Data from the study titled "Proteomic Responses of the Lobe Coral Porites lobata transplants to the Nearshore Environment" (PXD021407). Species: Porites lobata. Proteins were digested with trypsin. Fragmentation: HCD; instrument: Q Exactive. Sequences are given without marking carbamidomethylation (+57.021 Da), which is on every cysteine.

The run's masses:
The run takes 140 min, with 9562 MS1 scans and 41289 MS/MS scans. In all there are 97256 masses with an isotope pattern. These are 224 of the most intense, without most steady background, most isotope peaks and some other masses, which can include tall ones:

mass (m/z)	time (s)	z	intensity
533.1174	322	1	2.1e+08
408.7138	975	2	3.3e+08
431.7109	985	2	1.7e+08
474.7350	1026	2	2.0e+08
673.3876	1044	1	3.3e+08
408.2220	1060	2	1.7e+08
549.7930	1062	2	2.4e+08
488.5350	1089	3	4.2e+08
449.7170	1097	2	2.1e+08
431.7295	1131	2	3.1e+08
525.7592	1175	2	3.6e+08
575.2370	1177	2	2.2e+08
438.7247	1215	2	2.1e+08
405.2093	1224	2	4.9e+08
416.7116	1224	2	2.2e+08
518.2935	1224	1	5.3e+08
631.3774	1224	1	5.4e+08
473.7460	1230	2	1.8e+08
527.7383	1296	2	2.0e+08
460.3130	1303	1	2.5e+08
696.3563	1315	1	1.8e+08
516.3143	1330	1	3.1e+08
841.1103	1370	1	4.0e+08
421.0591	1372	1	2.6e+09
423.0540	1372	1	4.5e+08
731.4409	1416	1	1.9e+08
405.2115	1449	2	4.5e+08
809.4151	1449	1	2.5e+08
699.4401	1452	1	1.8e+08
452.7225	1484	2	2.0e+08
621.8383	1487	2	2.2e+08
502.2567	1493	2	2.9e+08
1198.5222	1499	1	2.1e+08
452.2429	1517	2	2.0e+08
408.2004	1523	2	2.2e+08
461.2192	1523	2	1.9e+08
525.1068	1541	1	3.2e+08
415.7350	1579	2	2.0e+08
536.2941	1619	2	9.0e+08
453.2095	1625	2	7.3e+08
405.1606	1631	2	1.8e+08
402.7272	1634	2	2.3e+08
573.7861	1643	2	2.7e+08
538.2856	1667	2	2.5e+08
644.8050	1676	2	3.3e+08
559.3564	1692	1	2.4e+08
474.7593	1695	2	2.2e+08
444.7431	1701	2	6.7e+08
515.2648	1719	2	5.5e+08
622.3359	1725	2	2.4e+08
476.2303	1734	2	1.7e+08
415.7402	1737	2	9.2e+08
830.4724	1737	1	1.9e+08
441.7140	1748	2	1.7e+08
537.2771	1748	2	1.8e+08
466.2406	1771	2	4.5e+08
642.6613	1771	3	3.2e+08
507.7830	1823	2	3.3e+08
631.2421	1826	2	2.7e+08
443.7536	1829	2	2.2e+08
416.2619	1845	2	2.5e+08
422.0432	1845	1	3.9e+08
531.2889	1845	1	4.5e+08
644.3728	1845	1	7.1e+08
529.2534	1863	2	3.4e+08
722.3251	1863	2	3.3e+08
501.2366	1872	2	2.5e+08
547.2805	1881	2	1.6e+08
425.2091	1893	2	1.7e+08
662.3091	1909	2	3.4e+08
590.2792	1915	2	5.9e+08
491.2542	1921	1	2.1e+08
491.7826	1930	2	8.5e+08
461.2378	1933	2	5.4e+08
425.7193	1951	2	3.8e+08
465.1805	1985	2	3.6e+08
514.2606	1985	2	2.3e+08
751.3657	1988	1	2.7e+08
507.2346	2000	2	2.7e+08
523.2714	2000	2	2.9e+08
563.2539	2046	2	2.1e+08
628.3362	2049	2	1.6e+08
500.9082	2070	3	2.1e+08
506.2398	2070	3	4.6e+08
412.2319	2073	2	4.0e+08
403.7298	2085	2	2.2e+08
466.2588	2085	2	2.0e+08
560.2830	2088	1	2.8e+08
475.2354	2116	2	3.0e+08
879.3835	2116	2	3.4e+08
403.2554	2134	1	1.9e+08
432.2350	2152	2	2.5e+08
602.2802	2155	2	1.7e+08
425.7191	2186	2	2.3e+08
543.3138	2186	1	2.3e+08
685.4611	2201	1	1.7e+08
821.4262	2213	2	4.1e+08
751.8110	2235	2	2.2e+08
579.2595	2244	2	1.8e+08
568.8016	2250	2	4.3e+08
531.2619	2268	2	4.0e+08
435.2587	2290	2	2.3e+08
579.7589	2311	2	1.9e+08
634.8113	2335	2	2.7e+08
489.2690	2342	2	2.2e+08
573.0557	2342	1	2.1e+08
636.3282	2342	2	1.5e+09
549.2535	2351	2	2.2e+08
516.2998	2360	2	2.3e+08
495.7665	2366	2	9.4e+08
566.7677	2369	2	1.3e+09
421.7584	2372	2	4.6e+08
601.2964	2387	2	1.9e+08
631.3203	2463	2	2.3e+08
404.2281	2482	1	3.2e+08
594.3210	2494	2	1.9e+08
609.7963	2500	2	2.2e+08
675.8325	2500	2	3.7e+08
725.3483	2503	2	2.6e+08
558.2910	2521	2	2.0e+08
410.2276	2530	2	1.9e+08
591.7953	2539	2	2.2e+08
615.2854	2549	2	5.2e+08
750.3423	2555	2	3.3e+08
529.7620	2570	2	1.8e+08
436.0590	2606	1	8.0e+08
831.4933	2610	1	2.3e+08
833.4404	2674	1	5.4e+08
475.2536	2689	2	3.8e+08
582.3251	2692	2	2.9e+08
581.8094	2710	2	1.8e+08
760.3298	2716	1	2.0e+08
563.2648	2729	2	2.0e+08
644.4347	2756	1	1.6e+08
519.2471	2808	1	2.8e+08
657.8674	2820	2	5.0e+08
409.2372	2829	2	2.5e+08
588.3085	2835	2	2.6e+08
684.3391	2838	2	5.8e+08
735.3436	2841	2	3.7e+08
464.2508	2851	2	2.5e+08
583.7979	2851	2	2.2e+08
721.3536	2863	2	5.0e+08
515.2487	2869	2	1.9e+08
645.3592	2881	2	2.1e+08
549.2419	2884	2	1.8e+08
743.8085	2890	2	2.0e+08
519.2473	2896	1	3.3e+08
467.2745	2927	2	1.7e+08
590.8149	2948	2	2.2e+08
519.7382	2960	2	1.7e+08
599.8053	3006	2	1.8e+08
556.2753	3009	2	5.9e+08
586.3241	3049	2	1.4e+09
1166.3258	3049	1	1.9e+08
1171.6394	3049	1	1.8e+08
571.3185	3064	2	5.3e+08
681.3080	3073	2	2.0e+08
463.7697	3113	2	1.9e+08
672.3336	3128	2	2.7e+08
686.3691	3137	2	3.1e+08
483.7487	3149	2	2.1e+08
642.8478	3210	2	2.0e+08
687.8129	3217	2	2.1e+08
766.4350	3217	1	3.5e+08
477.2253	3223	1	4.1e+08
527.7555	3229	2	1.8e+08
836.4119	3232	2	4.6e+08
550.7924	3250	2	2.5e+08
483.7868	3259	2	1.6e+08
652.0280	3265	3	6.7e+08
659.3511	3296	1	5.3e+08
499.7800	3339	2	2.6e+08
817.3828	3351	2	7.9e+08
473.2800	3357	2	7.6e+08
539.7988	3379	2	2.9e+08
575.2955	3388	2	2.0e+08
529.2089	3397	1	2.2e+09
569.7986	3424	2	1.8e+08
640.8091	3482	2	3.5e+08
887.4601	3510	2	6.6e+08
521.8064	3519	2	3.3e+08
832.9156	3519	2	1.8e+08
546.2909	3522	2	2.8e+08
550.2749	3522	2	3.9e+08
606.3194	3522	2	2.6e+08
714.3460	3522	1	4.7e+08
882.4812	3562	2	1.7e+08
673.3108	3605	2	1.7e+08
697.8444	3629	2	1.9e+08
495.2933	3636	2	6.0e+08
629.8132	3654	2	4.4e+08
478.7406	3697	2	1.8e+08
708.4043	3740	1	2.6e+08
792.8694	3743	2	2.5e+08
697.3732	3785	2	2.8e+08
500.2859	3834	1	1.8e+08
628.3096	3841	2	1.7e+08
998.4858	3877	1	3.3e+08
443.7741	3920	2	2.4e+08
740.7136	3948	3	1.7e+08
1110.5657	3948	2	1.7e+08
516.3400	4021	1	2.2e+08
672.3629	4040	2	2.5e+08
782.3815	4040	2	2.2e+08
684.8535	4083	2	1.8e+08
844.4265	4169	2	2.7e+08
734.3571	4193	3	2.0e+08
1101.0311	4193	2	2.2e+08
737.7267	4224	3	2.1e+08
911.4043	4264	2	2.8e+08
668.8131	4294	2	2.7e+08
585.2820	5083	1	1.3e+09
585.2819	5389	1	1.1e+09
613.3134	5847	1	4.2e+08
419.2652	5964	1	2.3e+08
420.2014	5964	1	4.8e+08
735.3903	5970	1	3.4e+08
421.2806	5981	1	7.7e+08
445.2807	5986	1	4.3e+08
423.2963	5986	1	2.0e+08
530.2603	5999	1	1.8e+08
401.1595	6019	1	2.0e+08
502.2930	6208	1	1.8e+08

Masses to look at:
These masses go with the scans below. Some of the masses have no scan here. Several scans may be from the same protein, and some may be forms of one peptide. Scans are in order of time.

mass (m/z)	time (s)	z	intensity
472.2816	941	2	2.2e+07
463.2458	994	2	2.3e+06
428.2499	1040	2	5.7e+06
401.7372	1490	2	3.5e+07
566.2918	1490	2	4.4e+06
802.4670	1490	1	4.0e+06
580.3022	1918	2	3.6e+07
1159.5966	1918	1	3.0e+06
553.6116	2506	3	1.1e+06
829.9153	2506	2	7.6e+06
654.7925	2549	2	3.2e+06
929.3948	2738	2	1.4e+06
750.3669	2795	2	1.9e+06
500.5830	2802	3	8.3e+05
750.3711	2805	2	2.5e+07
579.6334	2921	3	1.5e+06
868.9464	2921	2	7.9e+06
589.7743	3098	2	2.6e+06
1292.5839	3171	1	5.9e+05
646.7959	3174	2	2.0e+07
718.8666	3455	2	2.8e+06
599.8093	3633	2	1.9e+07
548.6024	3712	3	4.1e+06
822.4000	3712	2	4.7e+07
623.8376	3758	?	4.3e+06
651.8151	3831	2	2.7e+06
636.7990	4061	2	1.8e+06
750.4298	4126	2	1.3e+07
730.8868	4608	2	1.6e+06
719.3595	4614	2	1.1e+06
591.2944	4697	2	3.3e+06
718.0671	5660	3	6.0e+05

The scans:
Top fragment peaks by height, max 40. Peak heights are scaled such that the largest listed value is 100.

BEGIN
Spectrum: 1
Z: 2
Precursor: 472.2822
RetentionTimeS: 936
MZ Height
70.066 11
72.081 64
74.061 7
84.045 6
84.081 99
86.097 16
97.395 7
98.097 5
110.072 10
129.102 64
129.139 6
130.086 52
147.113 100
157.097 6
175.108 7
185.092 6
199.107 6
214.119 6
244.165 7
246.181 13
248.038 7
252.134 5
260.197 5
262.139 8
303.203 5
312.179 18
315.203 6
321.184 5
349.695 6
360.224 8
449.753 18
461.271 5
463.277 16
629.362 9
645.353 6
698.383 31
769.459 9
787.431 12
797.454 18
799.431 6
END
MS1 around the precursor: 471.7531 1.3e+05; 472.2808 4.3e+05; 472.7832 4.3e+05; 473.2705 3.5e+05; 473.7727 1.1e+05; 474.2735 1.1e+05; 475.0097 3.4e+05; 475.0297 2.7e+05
Peak assignments: 72.081 immonium V, 84.081 immonium K-NH3, 86.097 immonium L/I, 129.102 y1-H2O, 130.086 y1-NH3, 147.113 y1, 157.097 internal-GV, 214.119 internal-GGV, 246.181 y2, 303.203 y3, 312.179 b7-H2O^2, 321.184 b7^2, 349.695 b8^2, 360.224 y4, 463.277 p-H2O^2, 645.353 y7, 698.383 b8, 769.459 a9, 797.454 b9
Best hit: LKGVADGGVK [more likely than not, 70%]
Protein: Protein FAM32A (PLOB_00030922, A0ABN8MUN5), if the peptide is right

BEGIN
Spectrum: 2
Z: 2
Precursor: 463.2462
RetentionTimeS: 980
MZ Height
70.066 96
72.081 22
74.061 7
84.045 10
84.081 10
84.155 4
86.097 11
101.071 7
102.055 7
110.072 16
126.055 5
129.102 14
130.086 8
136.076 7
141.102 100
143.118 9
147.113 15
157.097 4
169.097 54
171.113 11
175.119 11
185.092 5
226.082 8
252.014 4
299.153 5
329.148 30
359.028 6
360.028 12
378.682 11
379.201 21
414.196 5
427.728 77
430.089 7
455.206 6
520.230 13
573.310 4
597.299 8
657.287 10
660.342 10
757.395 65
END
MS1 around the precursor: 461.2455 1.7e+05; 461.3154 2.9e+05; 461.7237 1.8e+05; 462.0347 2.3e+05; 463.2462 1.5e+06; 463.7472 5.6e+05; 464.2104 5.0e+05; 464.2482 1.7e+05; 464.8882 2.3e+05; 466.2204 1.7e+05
Peak assignments: 70.066 immonium P, 72.081 immonium V, 84.045 immonium Q-NH3, 101.071 immonium Q, 141.102 a2, 157.097 internal-PS-CO, 169.097 b2, 175.119 y1, 185.092 internal-PS, 379.201 y7^2, 427.728 y8^2, 573.310 y5, 660.342 y6, 757.395 y7
Best hit: APPSNVQGR [almost certain, 99%]
Protein: protein-tyrosine-phosphatase (PLOB_00037625, A0ABN8P5T0)

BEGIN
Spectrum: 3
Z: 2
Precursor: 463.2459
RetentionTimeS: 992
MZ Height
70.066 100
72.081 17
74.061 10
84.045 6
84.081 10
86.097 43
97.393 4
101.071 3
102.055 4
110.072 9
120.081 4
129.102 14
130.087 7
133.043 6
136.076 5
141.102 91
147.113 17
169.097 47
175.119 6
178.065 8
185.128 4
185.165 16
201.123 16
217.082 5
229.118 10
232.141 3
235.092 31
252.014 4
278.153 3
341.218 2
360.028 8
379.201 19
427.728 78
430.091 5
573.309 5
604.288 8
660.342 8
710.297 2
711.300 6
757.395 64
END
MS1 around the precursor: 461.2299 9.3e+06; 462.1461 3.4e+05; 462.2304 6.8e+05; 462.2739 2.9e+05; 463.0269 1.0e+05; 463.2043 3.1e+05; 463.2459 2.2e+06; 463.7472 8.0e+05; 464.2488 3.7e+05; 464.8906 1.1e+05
The same precursor as scan 2 and at about the same time. Shared peaks include that scan's b2, y1, y5, y6, y7, y7^2 and y8^2.
Peak assignments: 70.066 immonium P, 72.081 immonium V, 84.045 immonium Q-NH3, 101.071 immonium Q, 141.102 a2, 169.097 b2, 175.119 y1, 232.141 y2, 379.201 y7^2, 427.728 y8^2, 573.309 y5, 660.342 y6, 757.395 y7
Best hit: APPSNVQGR [almost certain, 99%]
Protein: protein-tyrosine-phosphatase (PLOB_00037625, A0ABN8P5T0)

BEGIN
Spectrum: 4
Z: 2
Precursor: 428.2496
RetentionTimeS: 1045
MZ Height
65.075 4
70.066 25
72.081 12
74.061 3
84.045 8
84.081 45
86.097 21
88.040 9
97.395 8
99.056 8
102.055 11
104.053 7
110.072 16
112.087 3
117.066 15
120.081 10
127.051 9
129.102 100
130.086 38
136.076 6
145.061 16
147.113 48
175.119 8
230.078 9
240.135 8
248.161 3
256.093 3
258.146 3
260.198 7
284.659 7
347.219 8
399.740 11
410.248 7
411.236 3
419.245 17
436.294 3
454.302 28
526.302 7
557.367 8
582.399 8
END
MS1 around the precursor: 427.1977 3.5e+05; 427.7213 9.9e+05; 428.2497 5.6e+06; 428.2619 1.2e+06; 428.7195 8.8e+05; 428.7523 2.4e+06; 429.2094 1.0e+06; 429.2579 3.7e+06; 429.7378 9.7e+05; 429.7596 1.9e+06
Peak assignments: 70.066 immonium P, 84.045 immonium E-H2O, 84.081 immonium K-NH3, 86.097 immonium L/I, 102.055 immonium E, 117.066 a2, 127.051 b2-H2O, 129.102 y1-H2O, 130.086 y1-NH3, 145.061 b2, 147.113 y1, 240.135 internal-EK-H2O, 256.093 b3-H2O, 258.146 internal-EK, 260.198 y2, 347.219 y6-H2O^2, 399.740 y7^2, 419.245 p-H2O^2, 436.294 y4-H2O, 454.302 y4, 582.399 y5
Best hit: GSEKPPLK [highly likely, 95%]
Protein: Glutathione S-transferase omega (PLOB_00000098, A0ABN8MV06)

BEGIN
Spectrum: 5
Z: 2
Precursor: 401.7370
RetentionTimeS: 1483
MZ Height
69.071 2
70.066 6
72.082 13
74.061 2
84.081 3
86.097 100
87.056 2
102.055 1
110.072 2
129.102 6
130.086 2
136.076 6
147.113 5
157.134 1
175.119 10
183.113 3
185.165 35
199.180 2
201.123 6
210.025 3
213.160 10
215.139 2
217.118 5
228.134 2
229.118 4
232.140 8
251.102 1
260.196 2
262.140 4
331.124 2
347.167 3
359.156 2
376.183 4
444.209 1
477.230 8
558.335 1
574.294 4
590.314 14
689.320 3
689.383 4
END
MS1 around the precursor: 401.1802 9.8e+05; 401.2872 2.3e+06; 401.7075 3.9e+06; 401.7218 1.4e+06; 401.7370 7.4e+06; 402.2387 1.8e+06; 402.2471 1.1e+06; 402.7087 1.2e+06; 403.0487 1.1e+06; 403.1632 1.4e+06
Peak assignments: 72.082 immonium V, 74.061 immonium T, 84.081 immonium K-NH3, 86.097 immonium L/I, 87.056 immonium N, 129.102 y1-H2O, 130.086 y1-NH3, 147.113 y1, 185.165 a2, 213.160 b2, 215.139 internal-IT, 262.140 y2, 331.124 internal-TND, 359.156 y3-NH3, 376.183 y3, 444.209 internal-ITND, 477.230 y4, 590.314 y5, 689.383 y6
Best hit: IVITNDK [highly likely, 95%]
Protein: Heat shock protein 70 (PLOB_00036276, A0ABN8P3B1)

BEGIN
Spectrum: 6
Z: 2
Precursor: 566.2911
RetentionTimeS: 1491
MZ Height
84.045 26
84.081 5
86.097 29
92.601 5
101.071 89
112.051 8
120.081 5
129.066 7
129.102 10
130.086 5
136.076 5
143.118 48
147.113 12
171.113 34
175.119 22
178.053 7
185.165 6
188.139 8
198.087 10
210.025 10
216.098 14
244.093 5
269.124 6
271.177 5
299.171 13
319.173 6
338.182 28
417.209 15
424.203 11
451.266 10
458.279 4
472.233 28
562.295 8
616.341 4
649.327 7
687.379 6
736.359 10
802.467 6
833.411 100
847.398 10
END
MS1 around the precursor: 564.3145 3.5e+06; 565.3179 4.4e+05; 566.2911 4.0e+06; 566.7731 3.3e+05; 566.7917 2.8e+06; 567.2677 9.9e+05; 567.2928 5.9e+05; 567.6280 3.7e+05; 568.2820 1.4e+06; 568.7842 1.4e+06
Peak assignments: 84.045 immonium Q-NH3, 86.097 immonium L/I, 101.071 immonium Q, 143.118 a2, 171.113 b2, 175.119 y1, 271.177 a3, 299.171 b3, 319.173 y3, 417.209 y9^2, 472.233 y10-H2O^2, 562.295 y6, 649.327 y7, 736.359 y8, 833.411 y9
Best hit: GLQPSSGSVGSR [almost certain, 99%]
Protein: Uncharacterized protein (PLOB_00042917, A0ABN8MYW0)

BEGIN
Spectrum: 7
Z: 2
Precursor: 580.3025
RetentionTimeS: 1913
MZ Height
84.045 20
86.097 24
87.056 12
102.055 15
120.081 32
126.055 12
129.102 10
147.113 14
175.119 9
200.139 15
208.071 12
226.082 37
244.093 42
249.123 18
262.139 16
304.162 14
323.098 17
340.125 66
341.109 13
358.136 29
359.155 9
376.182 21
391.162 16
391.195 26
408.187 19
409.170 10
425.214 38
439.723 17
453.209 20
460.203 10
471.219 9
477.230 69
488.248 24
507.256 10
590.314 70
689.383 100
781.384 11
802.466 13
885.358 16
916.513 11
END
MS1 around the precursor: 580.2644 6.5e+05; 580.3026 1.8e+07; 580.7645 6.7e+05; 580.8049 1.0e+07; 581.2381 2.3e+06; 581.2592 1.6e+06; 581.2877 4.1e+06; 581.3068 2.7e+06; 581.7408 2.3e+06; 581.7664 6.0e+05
Compared with scan 5, the neutral mass is about 357.13 Da heavier. Recurring here: that scan's y1, y2, y3, y4, y5 and y6.
Peak assignments: 84.045 immonium E-H2O, 86.097 immonium L/I, 87.056 immonium N, 102.055 a1, 129.102 y1-H2O, 147.113 y1, 226.082 b2-H2O, 244.093 b2, 262.139 y2, 340.125 b3-H2O, 341.109 b3-NH3, 358.136 b3, 359.155 y3-NH3, 376.182 y3, 453.209 b4-H2O, 460.203 y4-NH3, 471.219 b4, 477.230 y4, 590.314 y5, 689.383 y6, 802.466 y7, 916.513 y8
Best hit: ENNIVITNDK [almost certain, 99%]
Protein: Heat shock protein 70 (PLOB_00036276, A0ABN8P3B1)

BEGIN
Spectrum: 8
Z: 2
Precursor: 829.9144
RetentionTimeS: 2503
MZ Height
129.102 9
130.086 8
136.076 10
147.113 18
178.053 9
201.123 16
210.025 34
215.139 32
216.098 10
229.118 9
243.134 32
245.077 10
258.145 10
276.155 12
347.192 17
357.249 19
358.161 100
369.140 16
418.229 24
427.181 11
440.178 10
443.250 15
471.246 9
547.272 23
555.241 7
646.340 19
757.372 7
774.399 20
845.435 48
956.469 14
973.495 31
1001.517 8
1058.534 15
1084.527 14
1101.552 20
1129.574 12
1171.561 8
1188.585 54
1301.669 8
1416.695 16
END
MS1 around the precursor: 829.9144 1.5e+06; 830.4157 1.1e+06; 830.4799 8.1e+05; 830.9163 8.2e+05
Peak assignments: 129.102 y1-H2O, 130.086 y1-NH3, 147.113 y1, 201.123 internal-LS, 215.139 a2, 216.098 internal-SQ, 229.118 internal-DL, 243.134 b2, 245.077 internal-ED, 258.145 y2-H2O, 276.155 y2, 347.192 y3, 358.161 b3, 418.229 y4, 443.250 a4, 471.246 b4, 547.272 y5, 646.340 y6, 757.372 y7-NH3, 774.399 y7, 845.435 y8, 956.469 y9-NH3, 973.495 y9, 1084.527 y10-NH3, 1101.552 y10, 1171.561 y11-NH3, 1188.585 y11, 1301.669 y12, 1416.695 y13
Best hit: IEDLSQQAQVEAAEK [almost certain, 99%]
Protein: NAC-A/B domain-containing protein (PLOB_00044494, A0ABN8PJU3)

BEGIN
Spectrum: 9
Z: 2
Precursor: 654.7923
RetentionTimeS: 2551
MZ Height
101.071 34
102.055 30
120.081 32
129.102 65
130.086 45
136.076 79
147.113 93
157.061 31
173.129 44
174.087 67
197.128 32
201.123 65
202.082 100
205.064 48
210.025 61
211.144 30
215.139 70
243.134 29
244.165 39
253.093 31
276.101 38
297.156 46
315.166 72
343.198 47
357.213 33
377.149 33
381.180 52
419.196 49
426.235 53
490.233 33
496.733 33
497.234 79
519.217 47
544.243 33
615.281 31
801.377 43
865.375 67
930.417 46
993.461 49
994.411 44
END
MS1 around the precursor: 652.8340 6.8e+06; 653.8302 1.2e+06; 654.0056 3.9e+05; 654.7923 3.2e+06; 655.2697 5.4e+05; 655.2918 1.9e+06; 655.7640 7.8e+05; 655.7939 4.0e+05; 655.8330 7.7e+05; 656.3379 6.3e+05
Peak assignments: 102.055 immonium E, 129.102 y1-H2O, 130.086 y1-NH3, 136.076 immonium Y, 147.113 y1, 174.087 a2, 202.082 b2, 297.156 b3-H2O, 315.166 b3, 381.180 y3, 544.243 y4, 615.281 y5, 801.377 y7-CH4SO, 865.375 y7, 930.417 y8-CH4SO, 994.411 y8
Best hit: NSLESYAYSM[Oxidation]K [almost certain, 99%]
Protein: Heat shock protein 70 (PLOB_00036276, A0ABN8P3B1)

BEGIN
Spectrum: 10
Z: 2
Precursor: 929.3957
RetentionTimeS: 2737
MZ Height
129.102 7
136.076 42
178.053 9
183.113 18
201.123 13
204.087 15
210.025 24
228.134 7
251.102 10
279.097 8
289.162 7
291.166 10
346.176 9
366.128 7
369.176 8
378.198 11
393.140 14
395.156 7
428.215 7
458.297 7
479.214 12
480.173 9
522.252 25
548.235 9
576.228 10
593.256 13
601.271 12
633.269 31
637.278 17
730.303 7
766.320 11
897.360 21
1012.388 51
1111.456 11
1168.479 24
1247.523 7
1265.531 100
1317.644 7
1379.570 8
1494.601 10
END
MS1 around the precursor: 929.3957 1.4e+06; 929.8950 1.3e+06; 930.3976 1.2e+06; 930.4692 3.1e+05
Peak assignments: 129.102 y1-H2O, 136.076 immonium Y, 183.113 b2-H2O, 201.123 b2, 251.102 internal-SY, 279.097 internal-YD, 291.166 y3, 346.176 b3-H2O, 366.128 internal-SYD, 369.176 internal-PGVD, 378.198 y4, 393.140 internal-YDN, 479.214 b4, 480.173 internal-SYDN, 522.252 y6, 576.228 b5-NH3, 593.256 b5, 633.269 y13^2, 637.278 y7, 730.303 b7-NH3, 766.320 y8, 897.360 y9, 1012.388 y10, 1111.456 y11, 1168.479 y12, 1247.523 y13-H2O, 1265.531 y13, 1379.570 y14, 1494.601 y15
Best hit: LSYDNPGVDMEDGSSSGK [almost certain, 99%]
Protein: Uncharacterized protein (PLOB_00042917, A0ABN8MYW0)

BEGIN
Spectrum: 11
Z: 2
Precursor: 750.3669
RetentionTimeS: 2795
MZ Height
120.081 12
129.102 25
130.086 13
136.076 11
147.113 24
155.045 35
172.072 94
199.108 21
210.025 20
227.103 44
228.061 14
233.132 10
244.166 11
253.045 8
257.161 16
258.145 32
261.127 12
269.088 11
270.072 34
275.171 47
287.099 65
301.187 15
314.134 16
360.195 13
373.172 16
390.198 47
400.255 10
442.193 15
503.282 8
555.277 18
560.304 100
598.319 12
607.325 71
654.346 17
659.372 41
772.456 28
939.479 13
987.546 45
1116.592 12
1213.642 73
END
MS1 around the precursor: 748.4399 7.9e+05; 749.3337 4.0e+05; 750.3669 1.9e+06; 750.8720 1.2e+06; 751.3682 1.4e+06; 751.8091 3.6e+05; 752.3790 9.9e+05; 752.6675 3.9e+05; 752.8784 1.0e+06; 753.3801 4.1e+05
Peak assignments: 129.102 y1-H2O, 130.086 y1-NH3, 147.113 y1, 155.045 b2-NH3, 172.072 b2, 199.108 internal-PE-CO, 227.103 internal-PE, 257.161 y2-H2O, 258.145 y2-NH3, 269.088 b3-H2O, 270.072 b3-NH3, 275.171 y2, 287.099 b3, 314.134 internal-PES, 373.172 y3-NH3, 390.198 y3, 442.193 internal-PESQ, 503.282 y4, 555.277 internal-PESQL, 560.304 y5, 598.319 y11-H2O^2, 607.325 y11^2, 654.346 internal-PESQLV, 659.372 y6, 772.456 y7, 987.546 y9, 1116.592 y10, 1213.642 y11
Best hit: NGDPESQLVGIDQK [highly likely, 90%]
Protein: Glutathione S-transferase omega (PLOB_00000098, A0ABN8MV06)

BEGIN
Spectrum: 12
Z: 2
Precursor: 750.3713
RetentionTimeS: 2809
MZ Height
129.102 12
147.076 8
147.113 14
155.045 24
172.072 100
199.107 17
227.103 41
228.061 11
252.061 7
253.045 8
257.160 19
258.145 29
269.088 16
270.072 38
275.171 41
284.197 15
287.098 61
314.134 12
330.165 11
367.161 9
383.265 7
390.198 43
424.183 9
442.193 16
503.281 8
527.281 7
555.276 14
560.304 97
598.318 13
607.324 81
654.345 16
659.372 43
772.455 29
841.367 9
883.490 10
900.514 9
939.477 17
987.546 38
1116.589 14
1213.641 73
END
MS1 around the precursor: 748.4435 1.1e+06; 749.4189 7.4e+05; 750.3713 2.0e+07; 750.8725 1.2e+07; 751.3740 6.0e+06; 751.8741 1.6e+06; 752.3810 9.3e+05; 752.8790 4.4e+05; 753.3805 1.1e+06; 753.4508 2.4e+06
The same precursor as scan 11 and at about the same time. The peaks in common include that scan's y4, y5, y6, y7, y9, y10, y11 and y11^2.
Peak assignments: 129.102 y1-H2O, 147.113 y1, 155.045 b2-NH3, 172.072 b2, 199.107 internal-PE-CO, 227.103 internal-PE, 257.160 y2-H2O, 258.145 y2-NH3, 269.088 b3-H2O, 270.072 b3-NH3, 275.171 y2, 287.098 b3, 314.134 internal-PES, 383.265 internal-LVGI, 390.198 y3, 442.193 internal-PESQ, 503.281 y4, 555.276 internal-PESQL, 560.304 y5, 598.318 y11-H2O^2, 607.324 y11^2, 654.345 internal-PESQLV, 659.372 y6, 772.455 y7, 841.367 b8, 883.490 y8-NH3, 900.514 y8, 987.546 y9, 1116.589 y10, 1213.641 y11
Best hit: NGDPESQLVGIDQK [almost certain, 99%]
Protein: Glutathione S-transferase omega (PLOB_00000098, A0ABN8MV06)

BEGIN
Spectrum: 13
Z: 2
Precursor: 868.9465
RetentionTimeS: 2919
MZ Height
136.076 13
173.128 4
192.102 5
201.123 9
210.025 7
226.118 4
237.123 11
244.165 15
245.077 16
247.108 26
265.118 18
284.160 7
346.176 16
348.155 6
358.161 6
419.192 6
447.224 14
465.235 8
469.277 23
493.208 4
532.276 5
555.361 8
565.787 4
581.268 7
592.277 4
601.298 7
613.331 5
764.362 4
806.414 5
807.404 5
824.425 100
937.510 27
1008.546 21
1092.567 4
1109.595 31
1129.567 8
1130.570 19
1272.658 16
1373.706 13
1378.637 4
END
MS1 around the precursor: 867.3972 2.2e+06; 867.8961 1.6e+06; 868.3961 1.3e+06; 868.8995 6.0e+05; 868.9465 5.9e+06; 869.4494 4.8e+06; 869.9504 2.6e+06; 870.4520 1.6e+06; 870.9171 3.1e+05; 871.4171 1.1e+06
Peak assignments: 136.076 immonium Y, 173.128 internal-TV-CO, 201.123 internal-TV, 226.118 internal-PQ, 237.123 a2, 244.165 y2, 247.108 b2-H2O, 265.118 b2, 346.176 b3-H2O, 447.224 b4-H2O, 465.235 b4, 469.277 y4, 581.268 internal-PNGSPQ, 613.331 y6, 806.414 y8-H2O, 807.404 y8-NH3, 824.425 y8, 937.510 y9, 1008.546 y10, 1092.567 y11-NH3, 1109.595 y11, 1272.658 y12, 1373.706 y13
Best hit: YTVTYTALPNGSPQPK [almost certain, 99%]
Protein: protein-tyrosine-phosphatase (PLOB_00037625, A0ABN8P5T0)

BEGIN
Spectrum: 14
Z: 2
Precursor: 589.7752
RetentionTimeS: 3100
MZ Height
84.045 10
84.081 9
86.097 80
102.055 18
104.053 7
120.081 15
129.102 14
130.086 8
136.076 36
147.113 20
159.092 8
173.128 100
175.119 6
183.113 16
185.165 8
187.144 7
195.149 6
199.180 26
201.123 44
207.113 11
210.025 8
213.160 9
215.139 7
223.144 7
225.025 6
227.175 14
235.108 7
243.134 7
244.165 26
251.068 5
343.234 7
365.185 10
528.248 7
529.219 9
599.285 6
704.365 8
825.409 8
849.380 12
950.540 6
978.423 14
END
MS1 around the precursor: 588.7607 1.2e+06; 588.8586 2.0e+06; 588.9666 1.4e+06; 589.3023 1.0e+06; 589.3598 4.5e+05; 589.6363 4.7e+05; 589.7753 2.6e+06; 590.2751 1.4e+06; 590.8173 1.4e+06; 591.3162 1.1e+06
Peak assignments: 84.045 immonium E-H2O, 84.081 immonium K-NH3, 86.097 immonium L/I, 102.055 immonium E, 104.053 immonium M, 129.102 y1-H2O, 130.086 y1-NH3, 136.076 immonium Y, 147.113 y1, 173.128 a2, 183.113 b2-H2O, 201.123 b2, 207.113 internal-YA-CO, 215.139 internal-LE-CO, 235.108 internal-YA, 243.134 internal-LE, 365.185 y3, 528.248 y4, 599.285 y5, 849.380 y7, 978.423 y8
Best hit: SLESYAYSMK [almost certain, 99%]
Protein: Heat shock protein 70 (PLOB_00036276, A0ABN8P3B1)

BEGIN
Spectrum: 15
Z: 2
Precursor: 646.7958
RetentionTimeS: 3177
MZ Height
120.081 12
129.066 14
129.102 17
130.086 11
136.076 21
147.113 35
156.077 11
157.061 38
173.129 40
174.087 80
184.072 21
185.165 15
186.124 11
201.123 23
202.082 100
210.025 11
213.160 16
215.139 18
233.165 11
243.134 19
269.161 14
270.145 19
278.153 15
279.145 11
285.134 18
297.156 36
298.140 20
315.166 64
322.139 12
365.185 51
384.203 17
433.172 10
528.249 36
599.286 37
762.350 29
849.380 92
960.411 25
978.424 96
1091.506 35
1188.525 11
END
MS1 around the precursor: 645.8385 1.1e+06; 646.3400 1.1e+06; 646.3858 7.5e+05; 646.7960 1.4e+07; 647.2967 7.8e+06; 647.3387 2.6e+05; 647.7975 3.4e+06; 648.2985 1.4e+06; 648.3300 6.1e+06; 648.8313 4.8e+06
Relative to scan 9, this peptide measures about 15.99 Da lighter. Recurring here: scan 9's b2, b3 and y1. Shifted by that mass: that scan's y3 to 365.185, y4 to 528.249, y5 to 599.286, y7 to 849.380, y8 to 978.424.
Peak assignments: 129.102 y1-H2O, 130.086 y1-NH3, 136.076 immonium Y, 147.113 y1, 173.129 internal-SL-CO, 174.087 a2, 184.072 b2-H2O, 201.123 internal-SL, 202.082 b2, 215.139 internal-LE-CO, 243.134 internal-LE, 278.153 y2, 297.156 b3-H2O, 298.140 b3-NH3, 315.166 b3, 322.139 internal-SYA, 365.185 y3, 528.249 y4, 599.286 y5, 762.350 y6, 849.380 y7, 960.411 y8-H2O, 978.424 y8, 1091.506 y9
Best hit: NSLESYAYSMK [almost certain, 99%]
Protein: Heat shock protein 70 (PLOB_00036276, A0ABN8P3B1)

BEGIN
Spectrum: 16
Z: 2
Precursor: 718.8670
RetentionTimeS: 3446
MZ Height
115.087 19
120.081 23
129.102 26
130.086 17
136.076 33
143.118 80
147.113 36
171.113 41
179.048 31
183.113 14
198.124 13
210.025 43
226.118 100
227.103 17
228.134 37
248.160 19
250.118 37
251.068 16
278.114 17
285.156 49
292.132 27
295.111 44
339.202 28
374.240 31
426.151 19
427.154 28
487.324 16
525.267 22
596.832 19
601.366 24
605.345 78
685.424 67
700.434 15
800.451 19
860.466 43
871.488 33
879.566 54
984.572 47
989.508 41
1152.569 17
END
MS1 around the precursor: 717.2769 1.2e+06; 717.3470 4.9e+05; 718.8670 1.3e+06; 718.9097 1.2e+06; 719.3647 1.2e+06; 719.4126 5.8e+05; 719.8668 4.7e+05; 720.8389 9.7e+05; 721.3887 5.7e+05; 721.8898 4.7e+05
Peak assignments: 129.102 y1-H2O, 130.086 y1-NH3, 136.076 immonium Y, 143.118 a2, 147.113 y1, 171.113 b2, 285.156 b3, 374.240 y3, 487.324 y4, 601.366 y5, 700.434 y6, 860.466 y7, 989.508 y8, 1152.569 y9
Best hit: GINYECVNINLK [almost certain, 99%]
Protein: Glutathione S-transferase omega (PLOB_00000098, A0ABN8MV06)
Probably mixed in: LNPQLADPINITK, 2+, precursor 718.91. Ions: 228.134 b2, 248.160 y2, 685.424 y6, 800.451 y7, 871.488 y8, 984.572 y9

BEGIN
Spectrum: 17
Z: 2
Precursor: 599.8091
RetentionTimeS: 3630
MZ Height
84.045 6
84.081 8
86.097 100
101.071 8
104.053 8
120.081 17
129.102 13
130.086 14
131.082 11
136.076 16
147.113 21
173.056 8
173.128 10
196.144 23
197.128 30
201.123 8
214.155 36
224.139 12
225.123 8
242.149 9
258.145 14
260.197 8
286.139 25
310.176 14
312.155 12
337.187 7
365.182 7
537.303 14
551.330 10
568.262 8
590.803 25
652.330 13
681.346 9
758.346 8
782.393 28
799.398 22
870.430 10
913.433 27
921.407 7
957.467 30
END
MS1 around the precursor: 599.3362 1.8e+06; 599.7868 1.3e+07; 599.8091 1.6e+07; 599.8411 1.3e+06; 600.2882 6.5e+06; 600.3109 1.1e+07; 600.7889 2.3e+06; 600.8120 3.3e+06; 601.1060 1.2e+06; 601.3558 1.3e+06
Peak assignments: 84.045 immonium Q-NH3, 84.081 immonium K-NH3, 86.097 immonium L/I, 101.071 a1, 120.081 immonium F, 129.102 y1-H2O, 130.086 y1-NH3, 136.076 immonium Y, 147.113 y1, 173.128 internal-LS-CO, 201.123 internal-LS, 214.155 a2, 224.139 b2-H2O, 225.123 b2-NH3, 242.149 b2, 260.197 y2, 312.155 b3-NH3, 537.303 y4, 590.803 p-H2O^2, 652.330 y5, 758.346 b7-H2O, 799.398 y6, 870.430 y7, 921.407 b8-H2O, 957.467 y8
Best hit: QLSAFDNYLK [almost certain, 99%]
Protein: Glutathione S-transferase omega (PLOB_00000098, A0ABN8MV06)
Probably mixed in: DGLMTLEEYK, 2+, precursor 599.79. Ions: 173.056 b2, 286.139 b3, 310.176 y2, 568.262 y4, 681.346 y5, 782.393 y6, 913.433 y7

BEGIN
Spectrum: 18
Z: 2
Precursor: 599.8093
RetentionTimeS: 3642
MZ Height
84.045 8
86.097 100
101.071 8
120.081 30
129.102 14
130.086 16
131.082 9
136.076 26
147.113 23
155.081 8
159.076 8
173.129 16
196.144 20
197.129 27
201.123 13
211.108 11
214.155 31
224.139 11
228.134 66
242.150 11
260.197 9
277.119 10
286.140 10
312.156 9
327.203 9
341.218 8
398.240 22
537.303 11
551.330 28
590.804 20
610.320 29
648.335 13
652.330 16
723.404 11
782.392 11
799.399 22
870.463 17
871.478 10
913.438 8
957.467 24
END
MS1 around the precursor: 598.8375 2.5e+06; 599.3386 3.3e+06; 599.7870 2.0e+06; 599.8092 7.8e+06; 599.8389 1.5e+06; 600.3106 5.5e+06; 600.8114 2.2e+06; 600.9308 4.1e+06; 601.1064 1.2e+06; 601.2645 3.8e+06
Same precursor as scan 17 and at about the same time. Shared peaks include that scan's b2, y1, y2, y4, y5, y6 and y8.
Peak assignments: 84.045 immonium Q-NH3, 86.097 immonium L/I, 101.071 a1, 120.081 immonium F, 129.102 y1-H2O, 130.086 y1-NH3, 131.082 internal-SA-CO, 136.076 immonium Y, 147.113 y1, 159.076 internal-SA, 173.129 internal-LS-CO, 201.123 internal-LS, 214.155 a2, 224.139 b2-H2O, 242.150 b2, 260.197 y2, 312.156 b3-NH3, 537.303 y4, 590.804 p-H2O^2, 652.330 y5, 799.399 y6, 957.467 y8
Best hit: QLSAFDNYLK [almost certain, 99%]
Protein: Glutathione S-transferase omega (PLOB_00000098, A0ABN8MV06)

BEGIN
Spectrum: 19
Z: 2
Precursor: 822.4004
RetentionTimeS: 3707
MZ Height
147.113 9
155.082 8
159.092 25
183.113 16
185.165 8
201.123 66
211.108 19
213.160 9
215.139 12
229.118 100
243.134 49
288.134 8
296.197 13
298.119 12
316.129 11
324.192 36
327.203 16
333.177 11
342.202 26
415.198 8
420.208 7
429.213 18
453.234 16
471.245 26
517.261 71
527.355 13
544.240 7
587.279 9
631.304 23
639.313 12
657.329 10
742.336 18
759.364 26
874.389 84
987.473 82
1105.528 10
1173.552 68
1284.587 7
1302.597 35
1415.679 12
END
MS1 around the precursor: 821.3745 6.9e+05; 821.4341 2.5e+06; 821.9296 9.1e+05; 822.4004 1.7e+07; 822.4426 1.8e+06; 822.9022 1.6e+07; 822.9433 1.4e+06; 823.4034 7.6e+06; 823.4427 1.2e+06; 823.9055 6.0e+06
Peak assignments: 147.113 y1, 159.092 immonium W, 185.165 internal-VI-CO, 201.123 a2, 211.108 b2-H2O, 213.160 internal-VI, 215.139 internal-IE-CO, 229.118 b2, 243.134 internal-IE, 288.134 internal-EW-CO, 298.119 internal-EW-H2O, 316.129 internal-EW, 324.192 b3-H2O, 333.177 y3, 342.202 b3, 415.198 internal-WLD, 420.208 y4, 429.213 internal-IEW, 453.234 b4-H2O, 471.245 b4, 517.261 y5, 544.240 internal-EWLD, 587.279 y10^2, 631.304 y6, 639.313 b5-H2O, 657.329 b5, 742.336 y7-NH3, 759.364 y7, 874.389 y8, 987.473 y9, 1173.552 y10, 1284.587 y11-H2O, 1302.597 y11, 1415.679 y12
Best hit: EVIEWLDQNPSGEK [almost certain, 99%]
Protein: Heat shock protein 70 (PLOB_00036276, A0ABN8P3B1)

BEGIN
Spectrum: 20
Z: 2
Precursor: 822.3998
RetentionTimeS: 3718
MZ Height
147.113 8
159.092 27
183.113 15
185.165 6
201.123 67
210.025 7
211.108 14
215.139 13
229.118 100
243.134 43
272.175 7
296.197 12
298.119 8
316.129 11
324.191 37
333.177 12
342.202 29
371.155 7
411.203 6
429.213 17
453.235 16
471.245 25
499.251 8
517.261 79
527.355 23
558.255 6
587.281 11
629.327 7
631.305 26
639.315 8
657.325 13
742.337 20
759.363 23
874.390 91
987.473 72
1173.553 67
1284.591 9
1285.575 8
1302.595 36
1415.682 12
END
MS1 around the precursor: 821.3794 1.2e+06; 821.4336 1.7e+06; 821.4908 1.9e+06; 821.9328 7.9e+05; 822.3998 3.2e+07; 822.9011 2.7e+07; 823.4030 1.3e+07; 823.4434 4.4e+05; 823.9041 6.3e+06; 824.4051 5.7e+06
Same precursor as scan 19 and at about the same time. Recurring here: that scan's y6, y7, y8, y9, y10, y10^2, y11 and y12.
Peak assignments: 147.113 y1, 159.092 immonium W, 201.123 a2, 211.108 b2-H2O, 215.139 internal-IE-CO, 229.118 b2, 243.134 internal-IE, 298.119 internal-EW-H2O, 316.129 internal-EW, 324.191 b3-H2O, 333.177 y3, 342.202 b3, 371.155 internal-PSGE, 411.203 internal-IEW-H2O, 429.213 internal-IEW, 453.235 b4-H2O, 471.245 b4, 499.251 y5-H2O, 517.261 y5, 587.281 y10^2, 629.327 a5, 631.305 y6, 639.315 b5-H2O, 657.325 b5, 742.337 y7-NH3, 759.363 y7, 874.390 y8, 987.473 y9, 1173.553 y10, 1284.591 y11-H2O, 1285.575 y11-NH3, 1302.595 y11, 1415.682 y12
Best hit: EVIEWLDQNPSGEK [almost certain, 99%]
Protein: Heat shock protein 70 (PLOB_00036276, A0ABN8P3B1)

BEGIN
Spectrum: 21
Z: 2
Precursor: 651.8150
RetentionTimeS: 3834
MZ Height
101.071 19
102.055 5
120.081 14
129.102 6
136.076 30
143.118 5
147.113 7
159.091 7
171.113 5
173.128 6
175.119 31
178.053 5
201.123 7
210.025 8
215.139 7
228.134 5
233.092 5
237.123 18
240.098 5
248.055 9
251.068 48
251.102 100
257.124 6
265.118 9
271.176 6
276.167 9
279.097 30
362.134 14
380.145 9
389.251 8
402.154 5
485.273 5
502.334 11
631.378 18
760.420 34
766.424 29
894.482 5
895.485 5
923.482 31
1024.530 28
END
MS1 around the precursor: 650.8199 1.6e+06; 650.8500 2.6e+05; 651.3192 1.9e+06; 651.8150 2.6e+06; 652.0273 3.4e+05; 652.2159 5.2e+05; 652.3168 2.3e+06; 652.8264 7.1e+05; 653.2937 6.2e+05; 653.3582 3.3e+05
Peak assignments: 102.055 immonium E, 136.076 immonium Y, 175.119 y1, 215.139 internal-LT, 237.123 internal-YT-CO, 251.102 a2, 265.118 internal-YT, 276.167 y2, 279.097 b2, 362.134 b3-H2O, 380.145 b3, 389.251 y3, 502.334 y4, 631.378 y5, 760.420 y6, 923.482 y7, 1024.530 y8
Best hit: DYTYEELLTR [almost certain, 99%]
Protein: Eukaryotic translation initiation factor 2 subunit 2 (PLOB_00040290, A0ABN8PAY5)

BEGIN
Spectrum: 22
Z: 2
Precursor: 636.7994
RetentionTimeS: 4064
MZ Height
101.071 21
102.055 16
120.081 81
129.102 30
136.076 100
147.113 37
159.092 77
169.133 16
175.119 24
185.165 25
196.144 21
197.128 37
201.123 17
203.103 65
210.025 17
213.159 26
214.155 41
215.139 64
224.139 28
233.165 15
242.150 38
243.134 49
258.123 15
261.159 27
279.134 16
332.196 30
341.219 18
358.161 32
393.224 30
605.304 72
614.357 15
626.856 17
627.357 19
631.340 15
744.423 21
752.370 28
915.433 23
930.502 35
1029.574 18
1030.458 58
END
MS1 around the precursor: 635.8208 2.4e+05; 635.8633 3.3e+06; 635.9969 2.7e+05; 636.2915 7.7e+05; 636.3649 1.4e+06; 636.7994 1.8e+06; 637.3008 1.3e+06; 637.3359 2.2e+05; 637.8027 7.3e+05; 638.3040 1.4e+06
Peak assignments: 102.055 immonium E, 120.081 immonium F, 136.076 immonium Y, 175.119 y1, 215.139 a2, 243.134 b2, 358.161 b3, 393.224 y3, 605.304 y5, 752.370 y6, 915.433 y7, 1030.458 y8
Best hit: IEDYFPDFAR [almost certain, 99%]
Protein: Guanine nucleotide-binding protein G(s) subunit alpha (PLOB_00008962, A0ABN8QQE7)

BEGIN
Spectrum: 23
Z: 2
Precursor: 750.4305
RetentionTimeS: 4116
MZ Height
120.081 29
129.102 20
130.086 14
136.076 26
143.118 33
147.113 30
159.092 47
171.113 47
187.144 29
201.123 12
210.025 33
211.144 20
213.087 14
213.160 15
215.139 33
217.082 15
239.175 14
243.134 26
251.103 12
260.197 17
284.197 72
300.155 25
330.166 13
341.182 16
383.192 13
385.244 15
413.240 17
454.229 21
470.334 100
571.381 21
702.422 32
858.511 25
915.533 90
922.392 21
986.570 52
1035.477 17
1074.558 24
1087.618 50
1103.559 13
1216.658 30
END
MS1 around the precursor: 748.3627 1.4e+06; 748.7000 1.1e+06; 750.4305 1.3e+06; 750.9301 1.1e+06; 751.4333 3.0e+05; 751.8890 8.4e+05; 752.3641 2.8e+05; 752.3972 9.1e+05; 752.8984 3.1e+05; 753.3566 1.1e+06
Peak assignments: 129.102 y1-H2O, 130.086 y1-NH3, 143.118 a2, 147.113 y1, 171.113 b2, 211.144 internal-PL, 215.139 internal-IE-CO, 243.134 internal-IE, 260.197 y2, 284.197 b3, 300.155 internal-GIE, 385.244 a4, 413.240 b4, 470.334 y4, 571.381 y5, 702.422 y6, 858.511 y8, 915.533 y9, 986.570 y10, 1087.618 y11, 1216.658 y12
Best hit: LGIETAGGVMTPLIK [almost certain, 99%]
Protein: Heat shock protein 70 (PLOB_00036276, A0ABN8P3B1)

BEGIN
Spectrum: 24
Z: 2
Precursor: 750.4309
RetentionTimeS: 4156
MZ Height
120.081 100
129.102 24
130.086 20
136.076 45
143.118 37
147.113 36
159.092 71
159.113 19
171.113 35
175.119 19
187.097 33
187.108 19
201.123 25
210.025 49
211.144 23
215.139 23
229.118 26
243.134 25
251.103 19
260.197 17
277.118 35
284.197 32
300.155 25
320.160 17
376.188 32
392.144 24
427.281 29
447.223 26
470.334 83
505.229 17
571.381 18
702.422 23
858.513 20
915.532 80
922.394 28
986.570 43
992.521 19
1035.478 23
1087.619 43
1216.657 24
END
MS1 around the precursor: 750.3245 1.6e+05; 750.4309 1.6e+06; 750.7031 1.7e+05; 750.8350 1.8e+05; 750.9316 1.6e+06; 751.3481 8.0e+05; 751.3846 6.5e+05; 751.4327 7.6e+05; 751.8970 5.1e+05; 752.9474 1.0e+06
The same precursor as scan 23. The peaks in common include scan 23's y4, y5, y6, y8, y9, y10, y11 and y12.
Peak assignments: 129.102 y1-H2O, 130.086 y1-NH3, 143.118 a2, 147.113 y1, 171.113 b2, 260.197 y2, 284.197 b3, 300.155 internal-GIE, 470.334 y4, 571.381 y5, 702.422 y6, 858.513 y8, 915.532 y9, 986.570 y10, 1087.619 y11, 1216.657 y12
Best hit: LGIETAGGVMTPLIK [almost certain, 99%]
Protein: Heat shock protein 70 (PLOB_00036276, A0ABN8P3B1)

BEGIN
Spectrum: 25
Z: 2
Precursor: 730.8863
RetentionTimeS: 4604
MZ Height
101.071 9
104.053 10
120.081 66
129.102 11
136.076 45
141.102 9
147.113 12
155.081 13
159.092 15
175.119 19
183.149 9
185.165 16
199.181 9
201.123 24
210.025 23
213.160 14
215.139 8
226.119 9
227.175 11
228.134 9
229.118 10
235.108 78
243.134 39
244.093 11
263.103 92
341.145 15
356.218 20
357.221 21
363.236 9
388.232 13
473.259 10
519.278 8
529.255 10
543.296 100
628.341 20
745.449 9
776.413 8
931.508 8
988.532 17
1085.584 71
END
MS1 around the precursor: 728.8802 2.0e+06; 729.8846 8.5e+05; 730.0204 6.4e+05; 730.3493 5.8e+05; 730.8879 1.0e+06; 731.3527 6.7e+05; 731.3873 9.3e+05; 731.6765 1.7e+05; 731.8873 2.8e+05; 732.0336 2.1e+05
Peak assignments: 120.081 immonium F, 129.102 y1-H2O, 147.113 y1, 155.081 internal-PG, 199.181 internal-LL-CO, 201.123 y2-NH3, 215.139 internal-LE-CO, 226.119 internal-PGA, 227.175 internal-LL, 229.118 internal-DL, 235.108 a2, 243.134 internal-LE, 244.093 internal-GAD, 263.103 b2, 341.145 internal-PGAD, 356.218 internal-LLE, 519.278 y5, 543.296 y11^2, 745.449 y7, 931.508 y9, 988.532 y10, 1085.584 y11
Best hit: DFLPGADLLETAAK [almost certain, 99%]
Protein: Myeloid differentiation primary response protein MyD88 (PLOB_00028448, A0ABN8NU42)

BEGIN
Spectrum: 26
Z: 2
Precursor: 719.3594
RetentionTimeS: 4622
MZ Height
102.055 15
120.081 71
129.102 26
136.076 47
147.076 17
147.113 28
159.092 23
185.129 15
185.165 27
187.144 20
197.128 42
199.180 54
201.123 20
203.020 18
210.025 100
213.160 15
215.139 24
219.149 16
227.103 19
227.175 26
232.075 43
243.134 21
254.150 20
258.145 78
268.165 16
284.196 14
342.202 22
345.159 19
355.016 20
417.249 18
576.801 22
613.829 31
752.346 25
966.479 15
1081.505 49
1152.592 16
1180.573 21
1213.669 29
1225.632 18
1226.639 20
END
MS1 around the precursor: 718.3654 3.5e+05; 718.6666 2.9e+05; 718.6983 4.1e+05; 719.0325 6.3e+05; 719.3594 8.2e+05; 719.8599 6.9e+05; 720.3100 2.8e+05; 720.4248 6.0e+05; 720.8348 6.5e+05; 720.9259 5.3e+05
Peak assignments: 102.055 immonium E, 120.081 immonium F, 129.102 y1-H2O, 147.113 y1, 258.145 b3, 752.346 y6, 966.479 y8, 1081.505 y9, 1180.573 y10
Best hit: SGLVDTLFEEAEK [highly likely, 90%]
Protein: Uncharacterized protein (PLOB_00015475, A0ABN8R7R7)

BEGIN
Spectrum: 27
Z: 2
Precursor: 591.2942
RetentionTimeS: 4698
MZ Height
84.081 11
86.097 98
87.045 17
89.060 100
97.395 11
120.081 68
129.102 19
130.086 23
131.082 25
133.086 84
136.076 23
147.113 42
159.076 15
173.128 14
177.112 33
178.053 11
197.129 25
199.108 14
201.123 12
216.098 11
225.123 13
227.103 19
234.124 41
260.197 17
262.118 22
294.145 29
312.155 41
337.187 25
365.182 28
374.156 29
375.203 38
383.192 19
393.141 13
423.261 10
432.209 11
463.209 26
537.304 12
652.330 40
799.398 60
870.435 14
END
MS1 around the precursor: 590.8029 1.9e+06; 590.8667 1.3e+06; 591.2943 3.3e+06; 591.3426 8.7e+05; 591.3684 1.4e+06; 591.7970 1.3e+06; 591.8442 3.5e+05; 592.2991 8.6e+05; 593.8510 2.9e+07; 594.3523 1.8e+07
Compared with scan 17, the neutral mass is about 17.03 Da lighter. The peaks in common include that scan's y1, y2, y4, y5, y6 and y7. Moved by the same mass: that scan's b2 to 225.123.
Peak assignments: 84.081 immonium K-NH3, 86.097 immonium L/I, 120.081 immonium F, 129.102 y1-H2O, 130.086 y1-NH3, 131.082 internal-SA-CO, 136.076 immonium Y, 147.113 y1, 159.076 internal-SA, 173.128 internal-LS-CO, 197.129 a2, 201.123 internal-LS, 225.123 b2, 260.197 y2, 294.145 b3-H2O, 312.155 b3, 365.182 b4-H2O, 383.192 b4, 393.141 internal-DNY, 423.261 y3, 537.304 y4, 652.330 y5, 799.398 y6, 870.435 y7
Best hit: [Gln->pyro-Glu]-QLSAFDNYLK [almost certain, 99%]
Protein: Glutathione S-transferase omega (PLOB_00000098, A0ABN8MV06)

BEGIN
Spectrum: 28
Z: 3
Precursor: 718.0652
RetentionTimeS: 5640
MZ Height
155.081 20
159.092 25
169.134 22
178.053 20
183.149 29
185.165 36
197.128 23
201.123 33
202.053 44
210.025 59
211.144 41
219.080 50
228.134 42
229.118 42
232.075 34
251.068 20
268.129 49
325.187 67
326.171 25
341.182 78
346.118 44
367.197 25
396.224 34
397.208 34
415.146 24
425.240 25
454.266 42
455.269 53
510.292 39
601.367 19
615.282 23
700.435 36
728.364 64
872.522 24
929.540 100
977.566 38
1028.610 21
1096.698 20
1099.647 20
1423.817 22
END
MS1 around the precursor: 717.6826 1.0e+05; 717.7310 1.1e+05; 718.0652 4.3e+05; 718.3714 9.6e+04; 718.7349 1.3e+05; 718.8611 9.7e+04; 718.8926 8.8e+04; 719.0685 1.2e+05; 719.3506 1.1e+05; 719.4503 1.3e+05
Peak assignments: none
Best hit: no confident match
Several fragments fit a peptide of similar m/z: AM[Oxidation]PDLALPVQAVGTAVQNLVK, 3+, precursor 717.73. Ions: 219.080 b2, 601.367 y5, 615.282 b6, 700.435 y6, 728.364 b7, 872.522 y8, 929.540 y9, 1028.610 y10, 1099.647 y11

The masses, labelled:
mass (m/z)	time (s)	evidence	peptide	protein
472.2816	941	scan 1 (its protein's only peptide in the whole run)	LKGVADGGVK (uncertain)	Protein FAM32A (A0ABN8MUN5), if the peptide is right (rests on one peptide)
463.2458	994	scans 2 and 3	APPSNVQGR	protein-tyrosine-phosphatase (A0ABN8P5T0)
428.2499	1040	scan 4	GSEKPPLK	Glutathione S-transferase omega (A0ABN8MV06)
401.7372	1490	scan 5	IVITNDK	Heat shock protein 70 (A0ABN8P3B1)
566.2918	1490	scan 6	GLQPSSGSVGSR	Uncharacterized protein (A0ABN8MYW0)
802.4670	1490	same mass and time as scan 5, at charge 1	IVITNDK	Heat shock protein 70 (A0ABN8P3B1)
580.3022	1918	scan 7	ENNIVITNDK	Heat shock protein 70 (A0ABN8P3B1)
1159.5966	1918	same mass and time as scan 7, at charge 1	ENNIVITNDK	Heat shock protein 70 (A0ABN8P3B1)
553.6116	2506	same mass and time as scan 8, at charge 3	IEDLSQQAQVEAAEK	NAC-A/B domain-containing protein (A0ABN8PJU3)
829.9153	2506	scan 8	IEDLSQQAQVEAAEK	NAC-A/B domain-containing protein (A0ABN8PJU3)
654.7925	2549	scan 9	NSLESYAYSM[Oxidation]K	Heat shock protein 70 (A0ABN8P3B1)
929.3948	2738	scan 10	LSYDNPGVDMEDGSSSGK	Uncharacterized protein (A0ABN8MYW0)
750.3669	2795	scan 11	NGDPESQLVGIDQK	Glutathione S-transferase omega (A0ABN8MV06)
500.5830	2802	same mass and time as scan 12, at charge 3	NGDPESQLVGIDQK	Glutathione S-transferase omega (A0ABN8MV06)
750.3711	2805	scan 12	NGDPESQLVGIDQK	Glutathione S-transferase omega (A0ABN8MV06)
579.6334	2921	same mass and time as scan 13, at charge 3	YTVTYTALPNGSPQPK	protein-tyrosine-phosphatase (A0ABN8P5T0)
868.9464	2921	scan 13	YTVTYTALPNGSPQPK	protein-tyrosine-phosphatase (A0ABN8P5T0)
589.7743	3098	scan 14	SLESYAYSMK	Heat shock protein 70 (A0ABN8P3B1)
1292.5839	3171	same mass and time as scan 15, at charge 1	NSLESYAYSMK	Heat shock protein 70 (A0ABN8P3B1)
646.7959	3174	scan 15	NSLESYAYSMK	Heat shock protein 70 (A0ABN8P3B1)
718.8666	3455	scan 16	GINYECVNINLK	Glutathione S-transferase omega (A0ABN8MV06)
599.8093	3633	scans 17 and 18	QLSAFDNYLK	Glutathione S-transferase omega (A0ABN8MV06)
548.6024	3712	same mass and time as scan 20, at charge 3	EVIEWLDQNPSGEK	Heat shock protein 70 (A0ABN8P3B1)
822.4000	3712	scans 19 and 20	EVIEWLDQNPSGEK	Heat shock protein 70 (A0ABN8P3B1)
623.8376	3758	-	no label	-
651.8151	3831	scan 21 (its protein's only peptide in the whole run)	DYTYEELLTR	Eukaryotic translation initiation factor 2 subunit 2 (A0ABN8PAY5) (rests on one peptide)
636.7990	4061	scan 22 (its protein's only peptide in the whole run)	IEDYFPDFAR	Guanine nucleotide-binding protein G(s) subunit alpha (A0ABN8QQE7) (rests on one peptide)
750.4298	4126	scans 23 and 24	LGIETAGGVMTPLIK	Heat shock protein 70 (A0ABN8P3B1)
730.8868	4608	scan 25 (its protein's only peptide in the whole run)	DFLPGADLLETAAK	Myeloid differentiation primary response protein MyD88 (A0ABN8NU42) (rests on one peptide)
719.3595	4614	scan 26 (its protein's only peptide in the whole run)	SGLVDTLFEEAEK	Uncharacterized protein (A0ABN8R7R7) (rests on one peptide)
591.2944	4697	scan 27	[Gln->pyro-Glu]-QLSAFDNYLK	Glutathione S-transferase omega (A0ABN8MV06)
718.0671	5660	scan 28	no label	-

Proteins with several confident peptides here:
- Scans 2, 3 and 13: 2 peptides of protein-tyrosine-phosphatase (PLOB_00037625, A0ABN8P5T0). These scans cover residues 654-662 and 886-901 of its 2541 residues.
- Scans 4, 11, 12, 16, 17, 18 and 27: 4 peptides of Glutathione S-transferase omega (PLOB_00000098, A0ABN8MV06). These scans cover residues 7-14, 40-51, 143-152 and 226-239 of its 240 residues.
- Scans 5, 7, 9, 14, 15, 19, 20, 23 and 24: 6 peptides of Heat shock protein 70 (PLOB_00036276, A0ABN8P3B1). These scans cover residues 401-415, 498-507, 540-550 and 576-589 of its 655 residues.
- Scans 6 and 10: 2 peptides of Uncharacterized protein (PLOB_00042917, A0ABN8MYW0). These scans cover residues 905-916 and 933-950 of its 955 residues.